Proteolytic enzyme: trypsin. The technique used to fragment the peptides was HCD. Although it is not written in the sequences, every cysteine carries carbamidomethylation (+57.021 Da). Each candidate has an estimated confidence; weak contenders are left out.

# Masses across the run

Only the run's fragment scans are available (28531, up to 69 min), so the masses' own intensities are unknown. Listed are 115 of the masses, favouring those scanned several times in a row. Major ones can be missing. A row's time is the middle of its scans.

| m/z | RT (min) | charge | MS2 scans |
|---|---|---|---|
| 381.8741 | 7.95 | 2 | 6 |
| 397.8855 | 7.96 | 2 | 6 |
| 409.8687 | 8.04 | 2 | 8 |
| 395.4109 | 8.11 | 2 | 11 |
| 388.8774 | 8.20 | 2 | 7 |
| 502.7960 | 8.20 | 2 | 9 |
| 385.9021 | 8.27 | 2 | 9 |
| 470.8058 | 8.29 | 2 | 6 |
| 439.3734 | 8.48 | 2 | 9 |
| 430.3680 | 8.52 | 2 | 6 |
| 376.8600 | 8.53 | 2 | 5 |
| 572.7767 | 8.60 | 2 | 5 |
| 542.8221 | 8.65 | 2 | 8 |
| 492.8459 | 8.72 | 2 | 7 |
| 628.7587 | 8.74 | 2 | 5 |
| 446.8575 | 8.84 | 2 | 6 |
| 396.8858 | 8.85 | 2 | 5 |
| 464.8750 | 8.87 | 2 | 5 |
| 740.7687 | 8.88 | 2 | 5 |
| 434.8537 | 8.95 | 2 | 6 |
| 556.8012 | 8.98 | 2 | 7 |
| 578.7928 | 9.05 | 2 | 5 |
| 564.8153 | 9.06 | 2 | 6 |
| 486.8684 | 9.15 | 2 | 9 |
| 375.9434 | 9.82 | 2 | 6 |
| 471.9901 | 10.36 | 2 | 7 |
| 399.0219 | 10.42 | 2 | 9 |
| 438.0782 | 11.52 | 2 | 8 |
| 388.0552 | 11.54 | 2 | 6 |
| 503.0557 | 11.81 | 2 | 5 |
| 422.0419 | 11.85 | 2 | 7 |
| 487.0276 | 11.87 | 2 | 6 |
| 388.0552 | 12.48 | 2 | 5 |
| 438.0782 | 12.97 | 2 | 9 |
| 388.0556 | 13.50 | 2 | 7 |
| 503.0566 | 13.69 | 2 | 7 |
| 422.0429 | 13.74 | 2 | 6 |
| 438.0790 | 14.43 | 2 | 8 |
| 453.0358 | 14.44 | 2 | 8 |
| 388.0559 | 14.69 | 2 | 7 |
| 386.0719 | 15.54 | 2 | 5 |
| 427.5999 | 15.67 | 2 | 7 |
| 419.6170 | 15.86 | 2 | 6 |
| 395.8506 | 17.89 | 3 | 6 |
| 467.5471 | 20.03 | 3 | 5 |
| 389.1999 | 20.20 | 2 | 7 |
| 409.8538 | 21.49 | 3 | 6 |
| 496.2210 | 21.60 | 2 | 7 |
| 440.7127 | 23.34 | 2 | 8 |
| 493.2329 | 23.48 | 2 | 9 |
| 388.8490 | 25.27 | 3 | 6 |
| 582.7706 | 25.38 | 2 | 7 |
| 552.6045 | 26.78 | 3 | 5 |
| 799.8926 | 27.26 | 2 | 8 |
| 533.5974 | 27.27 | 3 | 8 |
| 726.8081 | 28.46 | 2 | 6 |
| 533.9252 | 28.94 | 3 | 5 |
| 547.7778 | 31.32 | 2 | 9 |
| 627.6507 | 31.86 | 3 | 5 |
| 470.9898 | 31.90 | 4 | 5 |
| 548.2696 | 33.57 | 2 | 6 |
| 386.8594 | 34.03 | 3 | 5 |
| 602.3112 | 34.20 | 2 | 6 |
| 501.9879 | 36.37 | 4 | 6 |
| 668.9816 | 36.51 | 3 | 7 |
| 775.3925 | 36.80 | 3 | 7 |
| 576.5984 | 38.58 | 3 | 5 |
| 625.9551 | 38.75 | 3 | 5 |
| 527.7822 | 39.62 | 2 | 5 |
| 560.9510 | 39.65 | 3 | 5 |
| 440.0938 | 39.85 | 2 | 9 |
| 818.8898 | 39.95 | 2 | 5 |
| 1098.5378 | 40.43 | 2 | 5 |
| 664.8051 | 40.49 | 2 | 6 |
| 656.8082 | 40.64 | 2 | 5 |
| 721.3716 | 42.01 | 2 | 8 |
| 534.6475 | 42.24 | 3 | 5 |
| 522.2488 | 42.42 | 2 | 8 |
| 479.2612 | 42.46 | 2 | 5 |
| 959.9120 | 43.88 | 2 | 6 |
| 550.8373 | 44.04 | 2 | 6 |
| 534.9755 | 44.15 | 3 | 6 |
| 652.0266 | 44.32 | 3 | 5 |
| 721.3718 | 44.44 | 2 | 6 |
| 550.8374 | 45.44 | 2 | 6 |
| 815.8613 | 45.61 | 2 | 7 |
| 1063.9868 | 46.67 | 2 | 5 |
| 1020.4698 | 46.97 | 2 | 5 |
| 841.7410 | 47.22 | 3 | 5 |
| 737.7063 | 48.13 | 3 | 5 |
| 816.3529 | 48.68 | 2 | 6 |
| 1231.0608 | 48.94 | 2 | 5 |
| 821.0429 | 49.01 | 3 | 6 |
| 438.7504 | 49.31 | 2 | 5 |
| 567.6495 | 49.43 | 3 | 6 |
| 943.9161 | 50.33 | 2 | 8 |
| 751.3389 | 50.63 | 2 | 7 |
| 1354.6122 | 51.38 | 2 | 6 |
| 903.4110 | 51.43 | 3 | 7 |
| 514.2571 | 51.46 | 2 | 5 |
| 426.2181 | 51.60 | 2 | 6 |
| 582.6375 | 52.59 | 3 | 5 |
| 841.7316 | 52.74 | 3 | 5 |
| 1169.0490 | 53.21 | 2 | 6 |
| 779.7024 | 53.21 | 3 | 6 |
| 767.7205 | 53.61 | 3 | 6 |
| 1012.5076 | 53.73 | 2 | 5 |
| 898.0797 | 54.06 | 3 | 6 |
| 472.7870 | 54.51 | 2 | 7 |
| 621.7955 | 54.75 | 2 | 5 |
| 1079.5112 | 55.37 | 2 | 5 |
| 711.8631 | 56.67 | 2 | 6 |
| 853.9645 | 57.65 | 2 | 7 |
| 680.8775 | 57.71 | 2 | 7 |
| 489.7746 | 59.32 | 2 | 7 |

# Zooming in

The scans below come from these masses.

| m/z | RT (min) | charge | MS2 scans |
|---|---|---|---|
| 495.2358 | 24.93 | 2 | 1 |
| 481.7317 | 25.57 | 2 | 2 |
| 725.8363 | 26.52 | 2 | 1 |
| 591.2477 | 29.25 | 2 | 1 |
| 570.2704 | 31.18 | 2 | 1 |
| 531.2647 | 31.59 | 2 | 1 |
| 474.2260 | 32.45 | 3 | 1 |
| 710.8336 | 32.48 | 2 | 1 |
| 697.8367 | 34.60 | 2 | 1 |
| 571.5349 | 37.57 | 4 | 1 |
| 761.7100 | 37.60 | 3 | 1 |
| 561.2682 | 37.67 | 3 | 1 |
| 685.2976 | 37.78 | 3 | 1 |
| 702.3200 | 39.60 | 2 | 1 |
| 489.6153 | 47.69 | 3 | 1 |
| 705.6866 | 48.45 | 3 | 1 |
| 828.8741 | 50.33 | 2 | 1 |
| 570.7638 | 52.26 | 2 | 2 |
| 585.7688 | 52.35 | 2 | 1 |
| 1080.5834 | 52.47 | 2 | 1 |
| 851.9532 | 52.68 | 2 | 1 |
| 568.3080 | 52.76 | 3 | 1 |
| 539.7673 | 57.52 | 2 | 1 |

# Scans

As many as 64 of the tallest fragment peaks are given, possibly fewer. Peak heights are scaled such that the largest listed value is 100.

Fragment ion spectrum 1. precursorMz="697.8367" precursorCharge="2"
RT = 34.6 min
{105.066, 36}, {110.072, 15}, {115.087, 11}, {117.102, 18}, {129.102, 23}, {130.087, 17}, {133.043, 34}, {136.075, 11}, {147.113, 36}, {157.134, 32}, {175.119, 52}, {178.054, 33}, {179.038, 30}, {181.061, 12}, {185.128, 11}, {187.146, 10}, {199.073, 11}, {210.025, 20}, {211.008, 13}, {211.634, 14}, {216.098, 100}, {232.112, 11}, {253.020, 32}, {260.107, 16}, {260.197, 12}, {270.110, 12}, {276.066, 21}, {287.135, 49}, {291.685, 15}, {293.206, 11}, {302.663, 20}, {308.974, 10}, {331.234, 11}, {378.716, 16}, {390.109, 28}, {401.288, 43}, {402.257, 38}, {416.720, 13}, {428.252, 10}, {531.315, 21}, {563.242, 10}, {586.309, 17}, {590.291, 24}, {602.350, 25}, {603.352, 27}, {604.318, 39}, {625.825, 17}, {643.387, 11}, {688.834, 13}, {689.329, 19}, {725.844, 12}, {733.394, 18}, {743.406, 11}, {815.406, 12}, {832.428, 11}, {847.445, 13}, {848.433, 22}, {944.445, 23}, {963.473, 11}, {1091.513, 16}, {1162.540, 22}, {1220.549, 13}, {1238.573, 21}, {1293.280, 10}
Hits:
* SQAFELDSDARR: 99%
Fragment annotation: 175.119 -> y1 | 199.073 -> b2-17 | 216.098 -> b2 | 270.110 -> b3-17 | 287.135 -> b3 | 402.257 -> y3 | 416.720 -> y7^2+ | 563.242 -> b5 | 586.309 -> y5-18 | 590.291 -> y10^2+ | 604.318 -> y5 | 688.834 -> precursor-18^2+ | 689.329 -> precursor-17^2+ | 815.406 -> y7-17 | 832.428 -> y7 | 944.445 -> y8-17 | 1091.513 -> y9-17 | 1162.540 -> y10-17 | 1220.549 -> b11

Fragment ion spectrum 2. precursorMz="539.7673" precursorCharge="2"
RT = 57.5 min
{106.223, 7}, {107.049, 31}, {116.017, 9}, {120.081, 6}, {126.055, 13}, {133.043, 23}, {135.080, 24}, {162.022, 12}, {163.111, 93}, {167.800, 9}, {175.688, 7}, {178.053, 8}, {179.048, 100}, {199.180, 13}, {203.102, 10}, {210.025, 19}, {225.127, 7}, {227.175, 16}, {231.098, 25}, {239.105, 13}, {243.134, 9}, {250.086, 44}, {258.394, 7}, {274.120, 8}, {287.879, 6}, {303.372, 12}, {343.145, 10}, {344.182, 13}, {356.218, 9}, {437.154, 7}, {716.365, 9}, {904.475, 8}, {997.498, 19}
Hits:
* ILELCSIAC: 99%
Fragment annotation: 133.043 -> immonium C(cam) | 179.048 -> y1 | 199.180 -> a2 | 227.175 -> b2 | 250.086 -> y2 | 356.218 -> b3 | 716.365 -> b6

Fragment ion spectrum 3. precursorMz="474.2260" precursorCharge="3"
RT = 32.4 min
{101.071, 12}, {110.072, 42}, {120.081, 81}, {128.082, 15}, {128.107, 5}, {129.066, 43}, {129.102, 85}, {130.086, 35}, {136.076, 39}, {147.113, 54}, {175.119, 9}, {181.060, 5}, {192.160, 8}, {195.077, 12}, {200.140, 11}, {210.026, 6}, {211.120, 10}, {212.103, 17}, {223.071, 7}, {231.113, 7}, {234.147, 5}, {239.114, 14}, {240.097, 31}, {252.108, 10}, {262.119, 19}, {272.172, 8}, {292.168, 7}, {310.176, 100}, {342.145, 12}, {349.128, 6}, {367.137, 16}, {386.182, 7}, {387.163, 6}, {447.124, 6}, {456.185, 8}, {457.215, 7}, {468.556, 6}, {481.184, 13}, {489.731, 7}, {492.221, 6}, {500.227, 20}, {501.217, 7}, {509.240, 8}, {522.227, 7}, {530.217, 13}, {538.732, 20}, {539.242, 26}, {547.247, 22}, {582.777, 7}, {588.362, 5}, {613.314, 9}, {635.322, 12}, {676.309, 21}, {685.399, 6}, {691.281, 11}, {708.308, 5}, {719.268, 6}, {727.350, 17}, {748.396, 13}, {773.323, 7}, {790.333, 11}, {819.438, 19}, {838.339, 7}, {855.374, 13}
Hits:
* QQFNLNHNDYK: 99%
Fragment annotation: 101.071 -> a1 | 110.072 -> immonium H | 120.081 -> immonium F | 129.102 -> y1-18 | 130.086 -> y1-17 | 136.076 -> immonium Y | 147.113 -> y1 | 239.114 -> b2-18 | 240.097 -> b2-17 | 252.108 -> int(NH) | 262.119 -> int(FN) | 292.168 -> y2-18 | 310.176 -> y2 | 367.137 -> int(HND) | 386.182 -> b3-18 | 387.163 -> b3-17 | 468.556 -> precursor-17^3+ | 489.731 -> b8-18^2+ | 500.227 -> b4-18 | 501.217 -> b4-17 | 509.240 -> y8^2+ | 522.227 -> y4-17 | 539.242 -> y4 | 547.247 -> b9-18^2+ | 582.777 -> y9^2+ | 613.314 -> b5-18 | 676.309 -> y5 | 727.350 -> b6-18 | 773.323 -> y6-17 | 790.333 -> y6

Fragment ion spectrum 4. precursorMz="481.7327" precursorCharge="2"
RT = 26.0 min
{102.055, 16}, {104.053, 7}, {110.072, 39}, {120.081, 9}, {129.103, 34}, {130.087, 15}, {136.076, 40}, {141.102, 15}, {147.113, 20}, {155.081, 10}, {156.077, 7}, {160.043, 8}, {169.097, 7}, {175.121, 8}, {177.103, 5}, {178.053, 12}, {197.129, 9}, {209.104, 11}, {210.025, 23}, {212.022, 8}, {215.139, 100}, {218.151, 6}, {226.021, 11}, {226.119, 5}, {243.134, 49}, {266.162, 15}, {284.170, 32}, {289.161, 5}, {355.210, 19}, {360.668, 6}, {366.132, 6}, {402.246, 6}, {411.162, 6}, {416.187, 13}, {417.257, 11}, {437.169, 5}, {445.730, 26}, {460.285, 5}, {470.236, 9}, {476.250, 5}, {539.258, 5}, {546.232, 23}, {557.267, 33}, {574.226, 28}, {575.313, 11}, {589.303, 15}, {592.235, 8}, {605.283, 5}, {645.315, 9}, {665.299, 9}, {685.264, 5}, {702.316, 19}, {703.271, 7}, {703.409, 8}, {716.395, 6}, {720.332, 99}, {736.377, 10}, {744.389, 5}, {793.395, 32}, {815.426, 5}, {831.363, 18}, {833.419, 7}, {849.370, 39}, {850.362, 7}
Hits:
* LEYSDAHK: 99%
Fragment annotation: 102.055 -> immonium E | 110.072 -> immonium H | 129.103 -> y1-18 | 130.087 -> y1-17 | 136.076 -> immonium Y | 147.113 -> y1 | 209.104 -> int(AH) | 215.139 -> a2 | 243.134 -> b2 | 266.162 -> y2-18 | 284.170 -> y2 | 355.210 -> y3 | 360.668 -> y6^2+ | 366.132 -> int(YSD) | 411.162 -> int(SDAH) | 416.187 -> y7-18^2+ | 437.169 -> int(YSDA) | 470.236 -> y4 | 539.258 -> y5-18 | 557.267 -> y5 | 702.316 -> y6-18 | 720.332 -> y6 | 831.363 -> y7-18 | 849.370 -> y7
Probably mixed in: APGFGDNRK (2+, m/z 481.25): 169.097 -> b2 | 226.119 -> b3 | 417.257 -> y3 | 589.303 -> y5 | 736.377 -> y6 | 793.395 -> y7

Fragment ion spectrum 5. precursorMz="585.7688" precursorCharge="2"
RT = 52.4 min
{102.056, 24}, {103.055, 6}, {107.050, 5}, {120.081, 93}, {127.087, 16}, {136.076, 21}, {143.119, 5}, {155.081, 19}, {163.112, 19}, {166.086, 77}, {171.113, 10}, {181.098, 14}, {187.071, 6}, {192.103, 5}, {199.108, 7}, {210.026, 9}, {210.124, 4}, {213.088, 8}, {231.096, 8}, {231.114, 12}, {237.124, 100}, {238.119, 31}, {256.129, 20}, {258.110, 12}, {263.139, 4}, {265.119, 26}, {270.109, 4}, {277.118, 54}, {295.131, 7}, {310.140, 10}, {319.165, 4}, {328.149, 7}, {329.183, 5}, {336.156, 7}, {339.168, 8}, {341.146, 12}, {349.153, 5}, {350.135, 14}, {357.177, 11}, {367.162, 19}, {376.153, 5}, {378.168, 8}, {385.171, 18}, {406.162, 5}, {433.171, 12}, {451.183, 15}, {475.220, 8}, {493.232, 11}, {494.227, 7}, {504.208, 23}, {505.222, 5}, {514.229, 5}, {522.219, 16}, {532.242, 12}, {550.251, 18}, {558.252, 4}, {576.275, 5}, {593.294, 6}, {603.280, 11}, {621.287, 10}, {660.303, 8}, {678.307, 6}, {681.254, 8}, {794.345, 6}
Hits:
* TYADAVGPTEF: 99%
Fragment annotation: 102.056 -> immonium E | 120.081 -> immonium F | 127.087 -> int(GP-28) | 136.076 -> immonium Y | 143.119 -> int(AV-28) | 155.081 -> int(GP) | 166.086 -> y1 | 171.113 -> int(AV) | 181.098 -> int(PT-18) | 187.071 -> int(AD) | 199.108 -> int(PT) | 213.088 -> int(TE-18) | 231.096 -> int(TE) | 237.124 -> a2 | 238.119 -> int(GPT-18) | 256.129 -> int(GPT) | 258.110 -> int(ADA) | 265.119 -> b2 | 277.118 -> y2-18 | 295.131 -> y2 | 310.140 -> int(PTE-18) | 328.149 -> int(PTE) | 336.156 -> b3 | 350.135 -> int(YAD) | 357.177 -> int(ADAV) | 378.168 -> y3-18 | 385.171 -> int(GPTE) | 433.171 -> b4-18 | 451.183 -> b4 | 475.220 -> y4-18 | 493.232 -> y4 | 494.227 -> a5 | 504.208 -> b5-18 | 522.219 -> b5 | 532.242 -> y5-18 | 550.251 -> y5 | 593.294 -> a6 | 603.280 -> b6-18 | 621.287 -> b6 | 660.303 -> b7-18 | 678.307 -> b7

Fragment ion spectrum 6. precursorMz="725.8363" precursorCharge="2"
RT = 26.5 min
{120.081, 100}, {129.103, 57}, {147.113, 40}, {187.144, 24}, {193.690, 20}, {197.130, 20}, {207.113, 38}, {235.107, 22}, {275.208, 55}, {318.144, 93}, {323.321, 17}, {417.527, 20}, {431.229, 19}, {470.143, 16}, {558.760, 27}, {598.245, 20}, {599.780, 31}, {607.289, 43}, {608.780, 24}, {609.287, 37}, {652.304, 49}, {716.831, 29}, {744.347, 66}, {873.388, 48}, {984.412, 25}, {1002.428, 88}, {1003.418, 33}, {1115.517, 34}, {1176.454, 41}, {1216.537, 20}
Hits:
* FSTIEEHGCDKK: 99%
Fragment annotation: 120.081 -> immonium F | 129.103 -> y1-18 | 147.113 -> y1 | 207.113 -> a2 | 235.107 -> b2 | 275.208 -> y2 | 318.144 -> b3-18 | 431.229 -> b4-18 | 470.143 -> int(HGCD) | 599.780 -> y10-18^2+ | 607.289 -> y5 | 608.780 -> y10^2+ | 652.304 -> y11^2+ | 716.831 -> precursor-18^2+ | 744.347 -> y6 | 873.388 -> y7 | 984.412 -> y8-18 | 1002.428 -> y8 | 1115.517 -> y9 | 1176.454 -> b10

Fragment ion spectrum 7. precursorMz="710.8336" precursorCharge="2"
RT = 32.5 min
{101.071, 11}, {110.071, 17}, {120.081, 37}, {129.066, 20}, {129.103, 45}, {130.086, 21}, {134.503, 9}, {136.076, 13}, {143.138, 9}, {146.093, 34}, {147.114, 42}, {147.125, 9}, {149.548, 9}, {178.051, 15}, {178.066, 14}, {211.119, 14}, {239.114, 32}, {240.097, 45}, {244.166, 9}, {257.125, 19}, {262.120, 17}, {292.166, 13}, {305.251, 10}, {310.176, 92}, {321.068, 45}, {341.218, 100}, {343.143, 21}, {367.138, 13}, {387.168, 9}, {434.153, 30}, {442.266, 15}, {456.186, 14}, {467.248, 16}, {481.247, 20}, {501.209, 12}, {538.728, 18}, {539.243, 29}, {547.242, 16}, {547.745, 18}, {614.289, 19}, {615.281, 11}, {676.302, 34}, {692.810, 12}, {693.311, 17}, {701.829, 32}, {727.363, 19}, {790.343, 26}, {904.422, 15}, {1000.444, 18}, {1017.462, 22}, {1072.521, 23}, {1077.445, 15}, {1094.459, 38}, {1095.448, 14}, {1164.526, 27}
Same neutral mass as scan 3, at another charge and at about the same time. Shared peaks include scan 3's y1, y2, y4, y5 and y6.
Hits:
* QQFNLNHNDYK: 99%
Fragment annotation: 101.071 -> a1 | 110.071 -> immonium H | 120.081 -> immonium F | 129.103 -> y1-18 | 130.086 -> y1-17 | 136.076 -> immonium Y | 147.114 -> y1 | 239.114 -> b2-18 | 240.097 -> b2-17 | 257.125 -> b2 | 292.166 -> y2-18 | 310.176 -> y2 | 387.168 -> b3-17 | 501.209 -> b4-17 | 539.243 -> y4 | 547.242 -> b9-18^2+ | 547.745 -> b9-17^2+ | 614.289 -> b5-17 | 676.302 -> y5 | 701.829 -> precursor-18^2+ | 727.363 -> b6-18 | 790.343 -> y6 | 1000.444 -> y8-17 | 1017.462 -> y8 | 1094.459 -> b9-17 | 1164.526 -> y9

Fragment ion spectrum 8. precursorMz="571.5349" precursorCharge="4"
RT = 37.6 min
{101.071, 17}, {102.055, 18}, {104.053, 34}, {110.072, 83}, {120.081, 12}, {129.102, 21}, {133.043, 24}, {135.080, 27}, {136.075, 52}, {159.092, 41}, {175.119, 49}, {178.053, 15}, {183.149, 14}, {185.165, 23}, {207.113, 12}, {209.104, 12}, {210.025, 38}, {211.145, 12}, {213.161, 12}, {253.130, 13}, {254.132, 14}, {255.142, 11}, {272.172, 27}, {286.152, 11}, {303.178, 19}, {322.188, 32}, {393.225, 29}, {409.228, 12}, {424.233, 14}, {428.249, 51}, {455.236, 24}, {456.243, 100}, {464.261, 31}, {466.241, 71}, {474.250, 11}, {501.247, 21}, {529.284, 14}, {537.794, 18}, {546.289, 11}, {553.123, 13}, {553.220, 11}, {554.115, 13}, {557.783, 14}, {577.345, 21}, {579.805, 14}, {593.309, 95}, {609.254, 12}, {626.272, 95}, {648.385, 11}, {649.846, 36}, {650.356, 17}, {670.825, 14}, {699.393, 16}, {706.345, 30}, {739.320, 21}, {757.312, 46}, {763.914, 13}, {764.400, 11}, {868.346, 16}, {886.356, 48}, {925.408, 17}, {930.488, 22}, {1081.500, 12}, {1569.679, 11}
Hits:
* LAHAALATGNHQIVEMCYQR: 99%
Fragment annotation: 101.071 -> immonium Q | 102.055 -> immonium E | 104.053 -> immonium M | 110.072 -> immonium H | 133.043 -> immonium C(cam) | 136.075 -> immonium Y | 175.119 -> y1 | 185.165 -> int(IV-28) | 209.104 -> int(AH) | 213.161 -> int(IV) | 286.152 -> y2-17 | 303.178 -> y2 | 322.188 -> b3 | 393.225 -> b4 | 464.261 -> b5 | 466.241 -> y3 | 529.284 -> b11^2+ | 577.345 -> b6 | 593.309 -> b12^2+ | 609.254 -> y4-17 | 626.272 -> y4 | 648.385 -> b7 | 649.846 -> b13^2+ | 699.393 -> b14^2+ | 757.312 -> y5 | 763.914 -> b15^2+ | 868.346 -> y6-18 | 886.356 -> y6

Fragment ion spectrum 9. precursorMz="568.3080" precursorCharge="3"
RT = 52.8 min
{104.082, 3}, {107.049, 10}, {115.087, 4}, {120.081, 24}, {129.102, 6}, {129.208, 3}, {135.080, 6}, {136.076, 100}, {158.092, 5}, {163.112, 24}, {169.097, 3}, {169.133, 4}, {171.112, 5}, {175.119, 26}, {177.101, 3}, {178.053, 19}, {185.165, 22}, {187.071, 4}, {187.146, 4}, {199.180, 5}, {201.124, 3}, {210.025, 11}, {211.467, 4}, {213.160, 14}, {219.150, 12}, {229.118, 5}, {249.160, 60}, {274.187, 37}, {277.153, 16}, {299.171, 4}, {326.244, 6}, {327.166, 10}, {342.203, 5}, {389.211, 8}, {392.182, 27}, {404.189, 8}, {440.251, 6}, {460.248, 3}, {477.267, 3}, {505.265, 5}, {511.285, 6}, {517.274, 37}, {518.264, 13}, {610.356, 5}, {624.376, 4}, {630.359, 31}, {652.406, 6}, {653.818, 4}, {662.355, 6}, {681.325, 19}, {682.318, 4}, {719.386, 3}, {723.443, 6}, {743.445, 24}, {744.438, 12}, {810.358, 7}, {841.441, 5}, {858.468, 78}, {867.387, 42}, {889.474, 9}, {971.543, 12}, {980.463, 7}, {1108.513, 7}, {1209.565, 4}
Hits:
* LVLAPTGALGEYEDVR: 99%
Fragment annotation: 136.076 -> immonium Y | 158.092 -> y1-17 | 175.119 -> y1 | 185.165 -> a2 | 213.160 -> b2 | 274.187 -> y2 | 299.171 -> int(GALG) | 326.244 -> b3 | 327.166 -> int(APTG) | 389.211 -> y3 | 440.251 -> int(PTGAL) | 518.264 -> y4 | 652.406 -> b7 | 653.818 -> y12^2+ | 681.325 -> y5 | 723.443 -> b8 | 810.358 -> y6 | 867.387 -> y7 | 980.463 -> y8 | 1108.513 -> y10 | 1209.565 -> y11

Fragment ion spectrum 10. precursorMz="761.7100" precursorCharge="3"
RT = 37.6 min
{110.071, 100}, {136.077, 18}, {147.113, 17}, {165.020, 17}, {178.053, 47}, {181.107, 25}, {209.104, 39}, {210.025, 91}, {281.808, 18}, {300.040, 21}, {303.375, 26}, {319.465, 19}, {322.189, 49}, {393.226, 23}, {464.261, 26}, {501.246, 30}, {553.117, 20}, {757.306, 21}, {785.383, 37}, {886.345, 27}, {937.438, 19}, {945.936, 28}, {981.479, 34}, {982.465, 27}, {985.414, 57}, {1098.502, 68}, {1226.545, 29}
The same neutral mass as scan 8, in a different charge state and at about the same time. The peaks in common include that scan's b3, b4, b5, y5 and y6.
Hits:
* LAHAALATGNHQIVEMCYQR: 90%
Fragment annotation: 110.071 -> immonium H | 136.077 -> immonium Y | 181.107 -> int(AH-28) | 209.104 -> int(AH) | 322.189 -> b3 | 393.226 -> b4 | 464.261 -> b5 | 757.306 -> y5 | 886.345 -> y6 | 937.438 -> y16-17^2+ | 945.936 -> y16^2+ | 981.479 -> y17^2+ | 982.465 -> b18-17^2+ | 985.414 -> y7 | 1098.502 -> y8 | 1226.545 -> y9

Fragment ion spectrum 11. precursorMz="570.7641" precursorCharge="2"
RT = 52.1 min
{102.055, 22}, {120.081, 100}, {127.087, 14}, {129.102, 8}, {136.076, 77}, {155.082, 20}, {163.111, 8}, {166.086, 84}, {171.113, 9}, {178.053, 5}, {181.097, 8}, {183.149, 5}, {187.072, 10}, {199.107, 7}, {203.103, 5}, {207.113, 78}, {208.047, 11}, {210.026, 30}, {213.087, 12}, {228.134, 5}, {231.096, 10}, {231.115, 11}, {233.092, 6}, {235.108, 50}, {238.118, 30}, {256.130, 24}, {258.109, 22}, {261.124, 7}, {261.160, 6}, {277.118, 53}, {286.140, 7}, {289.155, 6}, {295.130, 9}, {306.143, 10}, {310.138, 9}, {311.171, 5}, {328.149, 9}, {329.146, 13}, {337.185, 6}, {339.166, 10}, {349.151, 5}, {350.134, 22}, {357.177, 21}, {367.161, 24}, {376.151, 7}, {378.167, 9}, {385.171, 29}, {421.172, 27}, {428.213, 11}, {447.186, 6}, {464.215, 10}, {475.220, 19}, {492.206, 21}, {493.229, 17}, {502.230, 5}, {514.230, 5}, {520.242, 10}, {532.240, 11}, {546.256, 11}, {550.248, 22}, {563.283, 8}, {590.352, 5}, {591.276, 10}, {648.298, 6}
Hits:
* AYADAVGPTEF: 99%
Fragment annotation: 102.055 -> immonium E | 120.081 -> immonium F | 127.087 -> int(GP-28) | 136.076 -> immonium Y | 155.082 -> int(GP) | 166.086 -> y1 | 171.113 -> int(AV) | 181.097 -> int(PT-18) | 187.072 -> int(AD) | 199.107 -> int(PT) | 203.103 -> int(TE-28) | 207.113 -> a2 | 213.087 -> int(TE-18) | 228.134 -> int(AVG) | 231.096 -> int(TE) | 235.108 -> b2 | 238.118 -> int(GPT-18) | 256.130 -> int(GPT) | 258.109 -> int(ADA) | 277.118 -> y2-18 | 286.140 -> int(DAV) | 295.130 -> y2 | 306.143 -> b3 | 310.138 -> int(PTE-18) | 328.149 -> int(PTE) | 350.134 -> int(YAD) | 357.177 -> int(ADAV) | 378.167 -> y3-18 | 385.171 -> int(GPTE) | 421.172 -> b4 | 464.215 -> a5 | 475.220 -> y4-18 | 492.206 -> b5 | 493.229 -> y4 | 532.240 -> y5-18 | 550.248 -> y5 | 563.283 -> a6 | 591.276 -> b6 | 648.298 -> b7

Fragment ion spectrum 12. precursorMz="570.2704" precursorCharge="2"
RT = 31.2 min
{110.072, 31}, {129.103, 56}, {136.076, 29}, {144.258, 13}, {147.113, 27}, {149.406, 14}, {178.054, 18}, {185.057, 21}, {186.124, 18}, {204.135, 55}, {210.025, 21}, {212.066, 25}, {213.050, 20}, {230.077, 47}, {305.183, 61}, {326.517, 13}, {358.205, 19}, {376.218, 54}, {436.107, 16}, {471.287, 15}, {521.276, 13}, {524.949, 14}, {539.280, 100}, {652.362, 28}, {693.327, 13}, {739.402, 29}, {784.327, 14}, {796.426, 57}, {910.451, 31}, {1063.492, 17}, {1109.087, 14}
Hits:
* DNNGSIYATGK: 99%
Fragment annotation: 129.103 -> y1-18 | 136.076 -> immonium Y | 147.113 -> y1 | 186.124 -> y2-18 | 204.135 -> y2 | 212.066 -> b2-18 | 213.050 -> b2-17 | 230.077 -> b2 | 305.183 -> y3 | 358.205 -> y4-18 | 376.218 -> y4 | 521.276 -> y5-18 | 539.280 -> y5 | 652.362 -> y6 | 739.402 -> y7 | 796.426 -> y8 | 910.451 -> y9

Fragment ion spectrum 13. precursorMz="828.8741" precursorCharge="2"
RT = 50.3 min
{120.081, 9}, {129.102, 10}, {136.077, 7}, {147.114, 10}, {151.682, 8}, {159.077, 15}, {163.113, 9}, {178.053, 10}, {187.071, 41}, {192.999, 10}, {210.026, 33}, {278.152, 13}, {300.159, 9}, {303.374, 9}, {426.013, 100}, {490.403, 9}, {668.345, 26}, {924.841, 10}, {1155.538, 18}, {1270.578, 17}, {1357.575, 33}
Hits:
* GELSDSDDAVNYLMK: 99%
Fragment annotation: 129.102 -> y1-18 | 136.077 -> immonium Y | 147.114 -> y1 | 159.077 -> a2 | 187.071 -> b2 | 278.152 -> y2 | 300.159 -> b3 | 668.345 -> y5 | 1155.538 -> y10 | 1270.578 -> y11 | 1357.575 -> y12

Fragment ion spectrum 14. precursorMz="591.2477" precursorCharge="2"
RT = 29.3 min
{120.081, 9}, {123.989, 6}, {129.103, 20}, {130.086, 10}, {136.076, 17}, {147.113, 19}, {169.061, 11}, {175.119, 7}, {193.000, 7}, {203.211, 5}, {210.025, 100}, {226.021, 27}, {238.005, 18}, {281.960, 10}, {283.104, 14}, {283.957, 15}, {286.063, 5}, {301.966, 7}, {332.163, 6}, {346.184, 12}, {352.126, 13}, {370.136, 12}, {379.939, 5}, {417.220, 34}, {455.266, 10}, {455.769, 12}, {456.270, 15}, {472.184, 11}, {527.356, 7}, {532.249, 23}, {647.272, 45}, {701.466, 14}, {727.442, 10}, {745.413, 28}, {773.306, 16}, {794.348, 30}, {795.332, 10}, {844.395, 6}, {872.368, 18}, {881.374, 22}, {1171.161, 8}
Hits:
* EGNSFDDAGNR: 90%
Fragment annotation: 120.081 -> immonium F | 169.061 -> b2-18 | 175.119 -> y1 | 283.104 -> b3-18 | 346.184 -> y3 | 370.136 -> b4-18 | 417.220 -> y4 | 532.249 -> y5 | 647.272 -> y6 | 794.348 -> y7 | 881.374 -> y8

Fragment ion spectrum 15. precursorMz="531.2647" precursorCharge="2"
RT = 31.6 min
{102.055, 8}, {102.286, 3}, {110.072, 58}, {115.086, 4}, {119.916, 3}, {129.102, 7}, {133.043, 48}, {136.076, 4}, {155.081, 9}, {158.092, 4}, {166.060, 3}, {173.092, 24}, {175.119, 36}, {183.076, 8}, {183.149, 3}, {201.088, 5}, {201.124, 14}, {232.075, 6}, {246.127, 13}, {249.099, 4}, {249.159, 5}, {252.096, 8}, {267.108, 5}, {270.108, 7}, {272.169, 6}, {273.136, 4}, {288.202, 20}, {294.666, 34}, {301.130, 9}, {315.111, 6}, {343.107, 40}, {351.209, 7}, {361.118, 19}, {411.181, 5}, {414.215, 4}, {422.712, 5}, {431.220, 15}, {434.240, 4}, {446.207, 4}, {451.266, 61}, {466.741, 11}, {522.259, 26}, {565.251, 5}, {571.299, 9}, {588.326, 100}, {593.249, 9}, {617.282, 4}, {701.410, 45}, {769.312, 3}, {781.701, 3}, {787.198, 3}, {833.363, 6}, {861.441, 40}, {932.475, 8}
Hits:
* EACIHYIR: 99%
Fragment annotation: 102.055 -> a1 | 110.072 -> immonium H | 133.043 -> immonium C(cam) | 136.076 -> immonium Y | 158.092 -> y1-17 | 173.092 -> a2 | 175.119 -> y1 | 183.076 -> b2-18 | 201.088 -> b2 | 232.075 -> int(AC) | 273.136 -> int(HY-28) | 288.202 -> y2 | 294.666 -> y4^2+ | 301.130 -> int(HY) | 343.107 -> b3-18 | 351.209 -> y5^2+ | 361.118 -> b3 | 411.181 -> int(CIH) | 414.215 -> int(IHY) | 422.712 -> y6-17^2+ | 431.220 -> y6^2+ | 434.240 -> y3-17 | 451.266 -> y3 | 466.741 -> y7^2+ | 522.259 -> precursor-18^2+ | 571.299 -> y4-17 | 588.326 -> y4 | 593.249 -> b5-18 | 701.410 -> y5 | 861.441 -> y6 | 932.475 -> y7

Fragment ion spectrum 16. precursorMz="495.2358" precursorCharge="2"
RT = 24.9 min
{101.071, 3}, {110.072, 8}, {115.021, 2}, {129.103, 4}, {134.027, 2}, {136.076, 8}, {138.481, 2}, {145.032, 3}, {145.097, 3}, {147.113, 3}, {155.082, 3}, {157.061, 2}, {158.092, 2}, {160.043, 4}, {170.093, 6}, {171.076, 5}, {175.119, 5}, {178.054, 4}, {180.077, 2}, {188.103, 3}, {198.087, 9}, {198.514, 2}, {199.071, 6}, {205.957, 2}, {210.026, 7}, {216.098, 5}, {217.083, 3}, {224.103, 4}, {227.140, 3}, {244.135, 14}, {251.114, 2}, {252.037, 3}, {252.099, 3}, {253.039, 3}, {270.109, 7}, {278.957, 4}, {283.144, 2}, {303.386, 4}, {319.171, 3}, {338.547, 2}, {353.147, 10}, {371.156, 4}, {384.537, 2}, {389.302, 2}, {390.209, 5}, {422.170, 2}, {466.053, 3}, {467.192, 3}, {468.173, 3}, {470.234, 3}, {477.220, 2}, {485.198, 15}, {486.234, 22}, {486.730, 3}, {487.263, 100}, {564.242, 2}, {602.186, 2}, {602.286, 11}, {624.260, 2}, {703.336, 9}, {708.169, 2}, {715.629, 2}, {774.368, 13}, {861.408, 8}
Hits:
* QSATDPASGR: 99%
Fragment annotation: 101.071 -> a1 | 158.092 -> y1-17 | 175.119 -> y1 | 188.103 -> a2 | 198.087 -> b2-18 | 199.071 -> b2-17 | 216.098 -> b2 | 217.083 -> int(TD) | 244.135 -> y5^2+ | 270.109 -> b3-17 | 319.171 -> y3 | 371.156 -> b4-17 | 390.209 -> y4 | 470.234 -> y5-17 | 485.198 -> b5-18 | 486.234 -> precursor-18^2+ | 487.263 -> y5 | 602.286 -> y6 | 703.336 -> y7 | 774.368 -> y8 | 861.408 -> y9

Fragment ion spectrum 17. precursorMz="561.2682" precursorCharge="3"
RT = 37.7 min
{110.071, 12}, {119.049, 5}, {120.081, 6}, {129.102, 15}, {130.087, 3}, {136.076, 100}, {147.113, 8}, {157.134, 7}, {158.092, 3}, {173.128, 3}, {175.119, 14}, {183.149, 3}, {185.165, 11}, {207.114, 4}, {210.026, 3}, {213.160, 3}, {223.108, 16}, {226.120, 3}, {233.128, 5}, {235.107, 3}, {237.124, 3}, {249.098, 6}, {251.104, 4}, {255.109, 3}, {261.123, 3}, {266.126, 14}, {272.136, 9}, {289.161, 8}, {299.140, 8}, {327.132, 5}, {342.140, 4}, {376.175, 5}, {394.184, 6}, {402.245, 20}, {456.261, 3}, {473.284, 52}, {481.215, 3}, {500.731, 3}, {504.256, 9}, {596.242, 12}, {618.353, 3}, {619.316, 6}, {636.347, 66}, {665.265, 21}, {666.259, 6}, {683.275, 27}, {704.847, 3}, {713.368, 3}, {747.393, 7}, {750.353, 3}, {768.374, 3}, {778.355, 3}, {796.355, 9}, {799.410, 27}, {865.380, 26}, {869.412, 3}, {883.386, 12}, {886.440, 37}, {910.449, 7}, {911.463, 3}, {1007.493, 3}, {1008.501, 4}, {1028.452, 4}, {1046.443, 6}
Hits:
* HQQSDSLSYYAINR: 99%
Fragment annotation: 110.071 -> immonium H | 136.076 -> immonium Y | 158.092 -> y1-17 | 175.119 -> y1 | 207.114 -> int(YA-28) | 223.108 -> int(SY-28) | 235.107 -> int(YA) | 249.098 -> b2-17 | 251.104 -> int(SY) | 266.126 -> b2 | 272.136 -> y2-17 | 289.161 -> y2 | 299.140 -> int(YY-28) | 327.132 -> int(YY) | 342.140 -> b6^2+ | 376.175 -> b3-18 | 394.184 -> b3 | 402.245 -> y3 | 456.261 -> y4-17 | 473.284 -> y4 | 481.215 -> b4 | 596.242 -> b5 | 619.316 -> y5-17 | 636.347 -> y5 | 665.265 -> b6-18 | 683.275 -> b6 | 778.355 -> b7-18 | 796.355 -> b7 | 799.410 -> y6 | 865.380 -> b8-18 | 869.412 -> y7-17 | 883.386 -> b8 | 886.440 -> y7 | 1028.452 -> b9-18 | 1046.443 -> b9

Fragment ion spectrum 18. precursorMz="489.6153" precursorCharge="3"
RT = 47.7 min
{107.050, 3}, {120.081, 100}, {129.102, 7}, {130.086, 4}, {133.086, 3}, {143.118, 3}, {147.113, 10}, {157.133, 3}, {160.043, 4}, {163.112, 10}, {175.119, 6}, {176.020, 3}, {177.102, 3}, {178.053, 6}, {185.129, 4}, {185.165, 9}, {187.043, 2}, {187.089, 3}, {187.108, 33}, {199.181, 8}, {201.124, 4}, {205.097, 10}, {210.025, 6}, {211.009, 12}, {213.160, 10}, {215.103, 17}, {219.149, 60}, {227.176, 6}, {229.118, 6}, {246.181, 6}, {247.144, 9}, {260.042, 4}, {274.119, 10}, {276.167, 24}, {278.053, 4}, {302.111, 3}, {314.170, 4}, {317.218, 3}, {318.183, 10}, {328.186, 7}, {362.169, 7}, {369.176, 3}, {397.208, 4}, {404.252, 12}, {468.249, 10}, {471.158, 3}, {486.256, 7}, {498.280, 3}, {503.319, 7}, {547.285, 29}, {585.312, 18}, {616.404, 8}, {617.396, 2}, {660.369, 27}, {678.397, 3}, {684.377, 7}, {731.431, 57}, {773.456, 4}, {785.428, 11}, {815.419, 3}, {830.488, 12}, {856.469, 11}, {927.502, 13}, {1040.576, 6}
Hits:
* DVVILAATVSSVHR: 99%
Fragment annotation: 175.119 -> y1 | 187.108 -> a2 | 215.103 -> b2 | 314.170 -> b3 | 498.280 -> y4 | 585.312 -> y5 | 684.377 -> y6 | 785.428 -> y7 | 856.469 -> y8 | 927.502 -> y9 | 1040.576 -> y10

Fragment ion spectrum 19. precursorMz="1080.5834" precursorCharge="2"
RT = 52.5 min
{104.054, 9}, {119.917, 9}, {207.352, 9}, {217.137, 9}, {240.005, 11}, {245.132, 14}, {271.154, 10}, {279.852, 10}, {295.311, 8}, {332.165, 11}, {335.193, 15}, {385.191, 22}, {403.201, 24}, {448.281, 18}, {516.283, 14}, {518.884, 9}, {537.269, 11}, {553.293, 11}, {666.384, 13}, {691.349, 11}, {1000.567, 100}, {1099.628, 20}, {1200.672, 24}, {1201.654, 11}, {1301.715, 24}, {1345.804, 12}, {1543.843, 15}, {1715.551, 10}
Hits:
* MISAITNQTTVPIGDAVISTK: 99%
Fragment annotation: 104.054 -> immonium M | 217.137 -> a2 | 245.132 -> b2 | 332.165 -> b3 | 335.193 -> y3 | 385.191 -> b4-18 | 403.201 -> b4 | 448.281 -> y4 | 516.283 -> b5 | 1000.567 -> y10 | 1099.628 -> y11 | 1200.672 -> y12 | 1301.715 -> y13 | 1543.843 -> y15

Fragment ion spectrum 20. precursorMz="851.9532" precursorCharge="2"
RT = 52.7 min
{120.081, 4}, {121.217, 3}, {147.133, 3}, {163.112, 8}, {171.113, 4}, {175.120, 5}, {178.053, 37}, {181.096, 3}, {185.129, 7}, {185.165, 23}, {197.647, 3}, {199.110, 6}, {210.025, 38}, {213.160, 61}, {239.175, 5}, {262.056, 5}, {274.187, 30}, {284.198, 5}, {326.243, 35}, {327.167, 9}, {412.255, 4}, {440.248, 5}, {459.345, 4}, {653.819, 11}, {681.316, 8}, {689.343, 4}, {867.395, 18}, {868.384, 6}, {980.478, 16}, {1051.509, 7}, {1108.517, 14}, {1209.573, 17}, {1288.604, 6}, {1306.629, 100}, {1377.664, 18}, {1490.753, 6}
Same neutral mass as scan 9, at another charge and at about the same time. The peaks in common include that scan's y1, y2, y5, y7, y8, y10, y11 and y12^2+.
Hits:
* LVLAPTGALGEYEDVR: 99%
Fragment annotation: 171.113 -> int(LG) | 175.120 -> y1 | 181.096 -> int(PT-18) | 185.129 -> int(LA) | 185.165 -> a2 | 199.110 -> int(PT) | 213.160 -> b2 | 274.187 -> y2 | 284.198 -> int(VLA) | 326.243 -> b3 | 327.167 -> int(APTG) | 440.248 -> int(PTGAL) | 653.819 -> y12^2+ | 681.316 -> y5 | 689.343 -> y13^2+ | 867.395 -> y7 | 980.478 -> y8 | 1051.509 -> y9 | 1108.517 -> y10 | 1209.573 -> y11 | 1288.604 -> y12-18 | 1306.629 -> y12 | 1377.664 -> y13 | 1490.753 -> y14

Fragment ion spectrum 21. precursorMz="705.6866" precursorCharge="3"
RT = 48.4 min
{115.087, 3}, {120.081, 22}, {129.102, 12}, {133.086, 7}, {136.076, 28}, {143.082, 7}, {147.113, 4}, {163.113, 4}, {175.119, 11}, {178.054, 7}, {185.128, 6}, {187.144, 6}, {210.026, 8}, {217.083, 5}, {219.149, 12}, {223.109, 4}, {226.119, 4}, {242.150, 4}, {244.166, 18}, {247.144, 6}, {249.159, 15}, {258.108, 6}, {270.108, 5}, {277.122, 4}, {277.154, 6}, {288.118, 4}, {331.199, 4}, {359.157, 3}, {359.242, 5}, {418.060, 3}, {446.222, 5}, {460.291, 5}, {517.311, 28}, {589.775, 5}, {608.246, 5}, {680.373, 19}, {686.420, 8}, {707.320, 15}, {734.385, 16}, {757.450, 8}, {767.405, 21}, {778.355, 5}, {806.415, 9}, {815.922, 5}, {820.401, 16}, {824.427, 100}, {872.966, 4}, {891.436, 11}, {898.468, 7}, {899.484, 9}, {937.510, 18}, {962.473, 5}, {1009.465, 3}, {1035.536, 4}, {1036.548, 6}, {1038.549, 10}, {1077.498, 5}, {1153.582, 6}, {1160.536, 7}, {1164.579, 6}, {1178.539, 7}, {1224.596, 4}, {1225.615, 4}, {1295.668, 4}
Hits:
* FDKGCVIAADTLGSYGTLAR: 99%
Fragment annotation: 115.087 -> int(AA-28) | 120.081 -> immonium F | 136.076 -> immonium Y | 143.082 -> int(AA) | 175.119 -> y1 | 185.128 -> int(IA) | 217.083 -> int(DT) | 258.108 -> int(AAD) | 270.108 -> int(ADT-18) | 288.118 -> int(ADT) | 359.157 -> int(AADT) | 359.242 -> y3 | 446.222 -> b8^2+ | 460.291 -> y4 | 517.311 -> y5 | 589.775 -> b11^2+ | 608.246 -> b5 | 680.373 -> y6 | 707.320 -> b6 | 767.405 -> y7 | 806.415 -> y8-18 | 820.401 -> b7 | 824.427 -> y8 | 891.436 -> b8 | 937.510 -> y9 | 962.473 -> b9 | 1038.549 -> y10 | 1077.498 -> b10 | 1153.582 -> y11 | 1160.536 -> b11-18 | 1178.539 -> b11 | 1295.668 -> y13

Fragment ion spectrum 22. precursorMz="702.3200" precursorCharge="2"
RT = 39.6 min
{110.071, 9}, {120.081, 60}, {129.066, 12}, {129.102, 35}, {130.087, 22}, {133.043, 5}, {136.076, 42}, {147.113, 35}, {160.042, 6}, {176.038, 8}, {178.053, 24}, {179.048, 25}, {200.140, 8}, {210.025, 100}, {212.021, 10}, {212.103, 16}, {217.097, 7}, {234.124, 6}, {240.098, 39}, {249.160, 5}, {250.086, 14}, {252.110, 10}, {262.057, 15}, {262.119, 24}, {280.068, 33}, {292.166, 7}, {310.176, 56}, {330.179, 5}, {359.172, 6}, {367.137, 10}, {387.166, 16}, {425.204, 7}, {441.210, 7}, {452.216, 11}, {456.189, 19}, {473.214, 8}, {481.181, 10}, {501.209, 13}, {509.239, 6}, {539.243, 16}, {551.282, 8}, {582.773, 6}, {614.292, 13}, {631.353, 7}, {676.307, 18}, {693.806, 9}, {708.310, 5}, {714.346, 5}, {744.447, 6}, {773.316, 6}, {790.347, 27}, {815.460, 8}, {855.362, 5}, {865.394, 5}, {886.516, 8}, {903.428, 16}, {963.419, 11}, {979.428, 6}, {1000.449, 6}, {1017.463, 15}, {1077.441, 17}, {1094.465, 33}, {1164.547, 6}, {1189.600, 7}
Compared with scan 7, this peptide measures about 17.03 Da lighter. Shared peaks include scan 7's y1, y2, y4, y5, y6, y8 and y9. Shifted by that mass: scan 7's b2 to 240.098.
Hits:
* [Gln->pyro-Glu]-QQFNLNHNDYK: 99%
Fragment annotation: 110.071 -> immonium H | 120.081 -> immonium F | 129.102 -> y1-18 | 130.087 -> y1-17 | 136.076 -> immonium Y | 147.113 -> y1 | 212.103 -> a2 | 234.124 -> int(FN-28) | 240.098 -> b2 | 252.110 -> int(NH) | 262.119 -> int(FN) | 292.166 -> y2-18 | 310.176 -> y2 | 359.172 -> a3 | 367.137 -> int(HND) | 387.166 -> b3 | 425.204 -> y3 | 452.216 -> y7^2+ | 473.214 -> a4 | 481.181 -> int(NHND) | 501.209 -> b4 | 509.239 -> y8^2+ | 539.243 -> y4 | 582.773 -> y9^2+ | 614.292 -> b5 | 676.307 -> y5 | 693.806 -> precursor-17^2+ | 773.316 -> y6-17 | 790.347 -> y6 | 865.394 -> b7 | 903.428 -> y7 | 979.428 -> b8 | 1000.449 -> y8-17 | 1017.463 -> y8 | 1077.441 -> b9-17 | 1094.465 -> b9 | 1164.547 -> y9

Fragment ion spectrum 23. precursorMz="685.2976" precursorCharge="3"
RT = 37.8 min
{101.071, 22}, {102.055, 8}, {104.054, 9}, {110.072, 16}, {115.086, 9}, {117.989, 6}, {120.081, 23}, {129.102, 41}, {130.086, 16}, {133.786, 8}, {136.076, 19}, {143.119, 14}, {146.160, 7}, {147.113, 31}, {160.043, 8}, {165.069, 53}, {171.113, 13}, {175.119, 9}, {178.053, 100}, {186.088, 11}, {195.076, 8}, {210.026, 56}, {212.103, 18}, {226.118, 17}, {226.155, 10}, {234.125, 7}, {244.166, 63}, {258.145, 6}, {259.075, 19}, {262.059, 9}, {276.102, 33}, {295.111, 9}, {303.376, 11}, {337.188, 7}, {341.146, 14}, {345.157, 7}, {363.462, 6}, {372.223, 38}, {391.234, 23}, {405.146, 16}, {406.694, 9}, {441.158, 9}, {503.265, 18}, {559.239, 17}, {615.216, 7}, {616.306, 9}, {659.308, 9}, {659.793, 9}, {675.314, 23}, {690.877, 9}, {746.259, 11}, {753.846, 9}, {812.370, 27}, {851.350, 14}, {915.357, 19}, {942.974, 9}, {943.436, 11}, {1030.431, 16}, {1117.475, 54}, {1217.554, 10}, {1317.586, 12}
Hits:
* M[Oxidation]QEANFTVSSMHGDMPQK: 99%
Fragment annotation: 101.071 -> immonium Q | 102.055 -> immonium E | 104.054 -> immonium M | 110.072 -> immonium H | 120.081 -> immonium F | 129.102 -> y1-18 | 130.086 -> y1-17 | 147.113 -> y1 | 212.103 -> b2-64 | 258.145 -> y2-17 | 259.075 -> b2-17 | 276.102 -> b2 | 341.146 -> b3-64 | 372.223 -> y3 | 405.146 -> b3 | 406.694 -> y7^2+ | 441.158 -> int(MHGD) | 503.265 -> y4 | 559.239 -> y10^2+ | 659.308 -> y12^2+ | 675.314 -> y6 | 812.370 -> y7 | 1030.431 -> y9 | 1117.475 -> y10 | 1317.586 -> y12

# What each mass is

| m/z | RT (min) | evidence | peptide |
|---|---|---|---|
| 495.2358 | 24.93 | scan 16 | QSATDPASGR |
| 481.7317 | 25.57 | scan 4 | LEYSDAHK |
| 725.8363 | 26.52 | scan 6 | FSTIEEHGCDKK |
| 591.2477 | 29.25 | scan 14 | EGNSFDDAGNR |
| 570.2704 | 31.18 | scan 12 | DNNGSIYATGK |
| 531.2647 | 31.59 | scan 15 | EACIHYIR |
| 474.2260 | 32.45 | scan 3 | QQFNLNHNDYK |
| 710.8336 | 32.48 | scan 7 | QQFNLNHNDYK |
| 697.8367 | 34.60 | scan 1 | SQAFELDSDARR |
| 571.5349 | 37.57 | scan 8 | LAHAALATGNHQIVEMCYQR |
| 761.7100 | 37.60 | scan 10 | LAHAALATGNHQIVEMCYQR |
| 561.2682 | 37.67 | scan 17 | HQQSDSLSYYAINR |
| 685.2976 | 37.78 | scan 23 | M[Oxidation]QEANFTVSSMHGDMPQK |
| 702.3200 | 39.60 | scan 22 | [Gln->pyro-Glu]-QQFNLNHNDYK |
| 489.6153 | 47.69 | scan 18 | DVVILAATVSSVHR |
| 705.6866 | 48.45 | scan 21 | FDKGCVIAADTLGSYGTLAR |
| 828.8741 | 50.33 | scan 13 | GELSDSDDAVNYLMK |
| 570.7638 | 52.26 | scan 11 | AYADAVGPTEF |
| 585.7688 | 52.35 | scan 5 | TYADAVGPTEF |
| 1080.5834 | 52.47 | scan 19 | MISAITNQTTVPIGDAVISTK |
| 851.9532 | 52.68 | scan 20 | LVLAPTGALGEYEDVR |
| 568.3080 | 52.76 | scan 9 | LVLAPTGALGEYEDVR |
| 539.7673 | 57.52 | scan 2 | ILELCSIAC |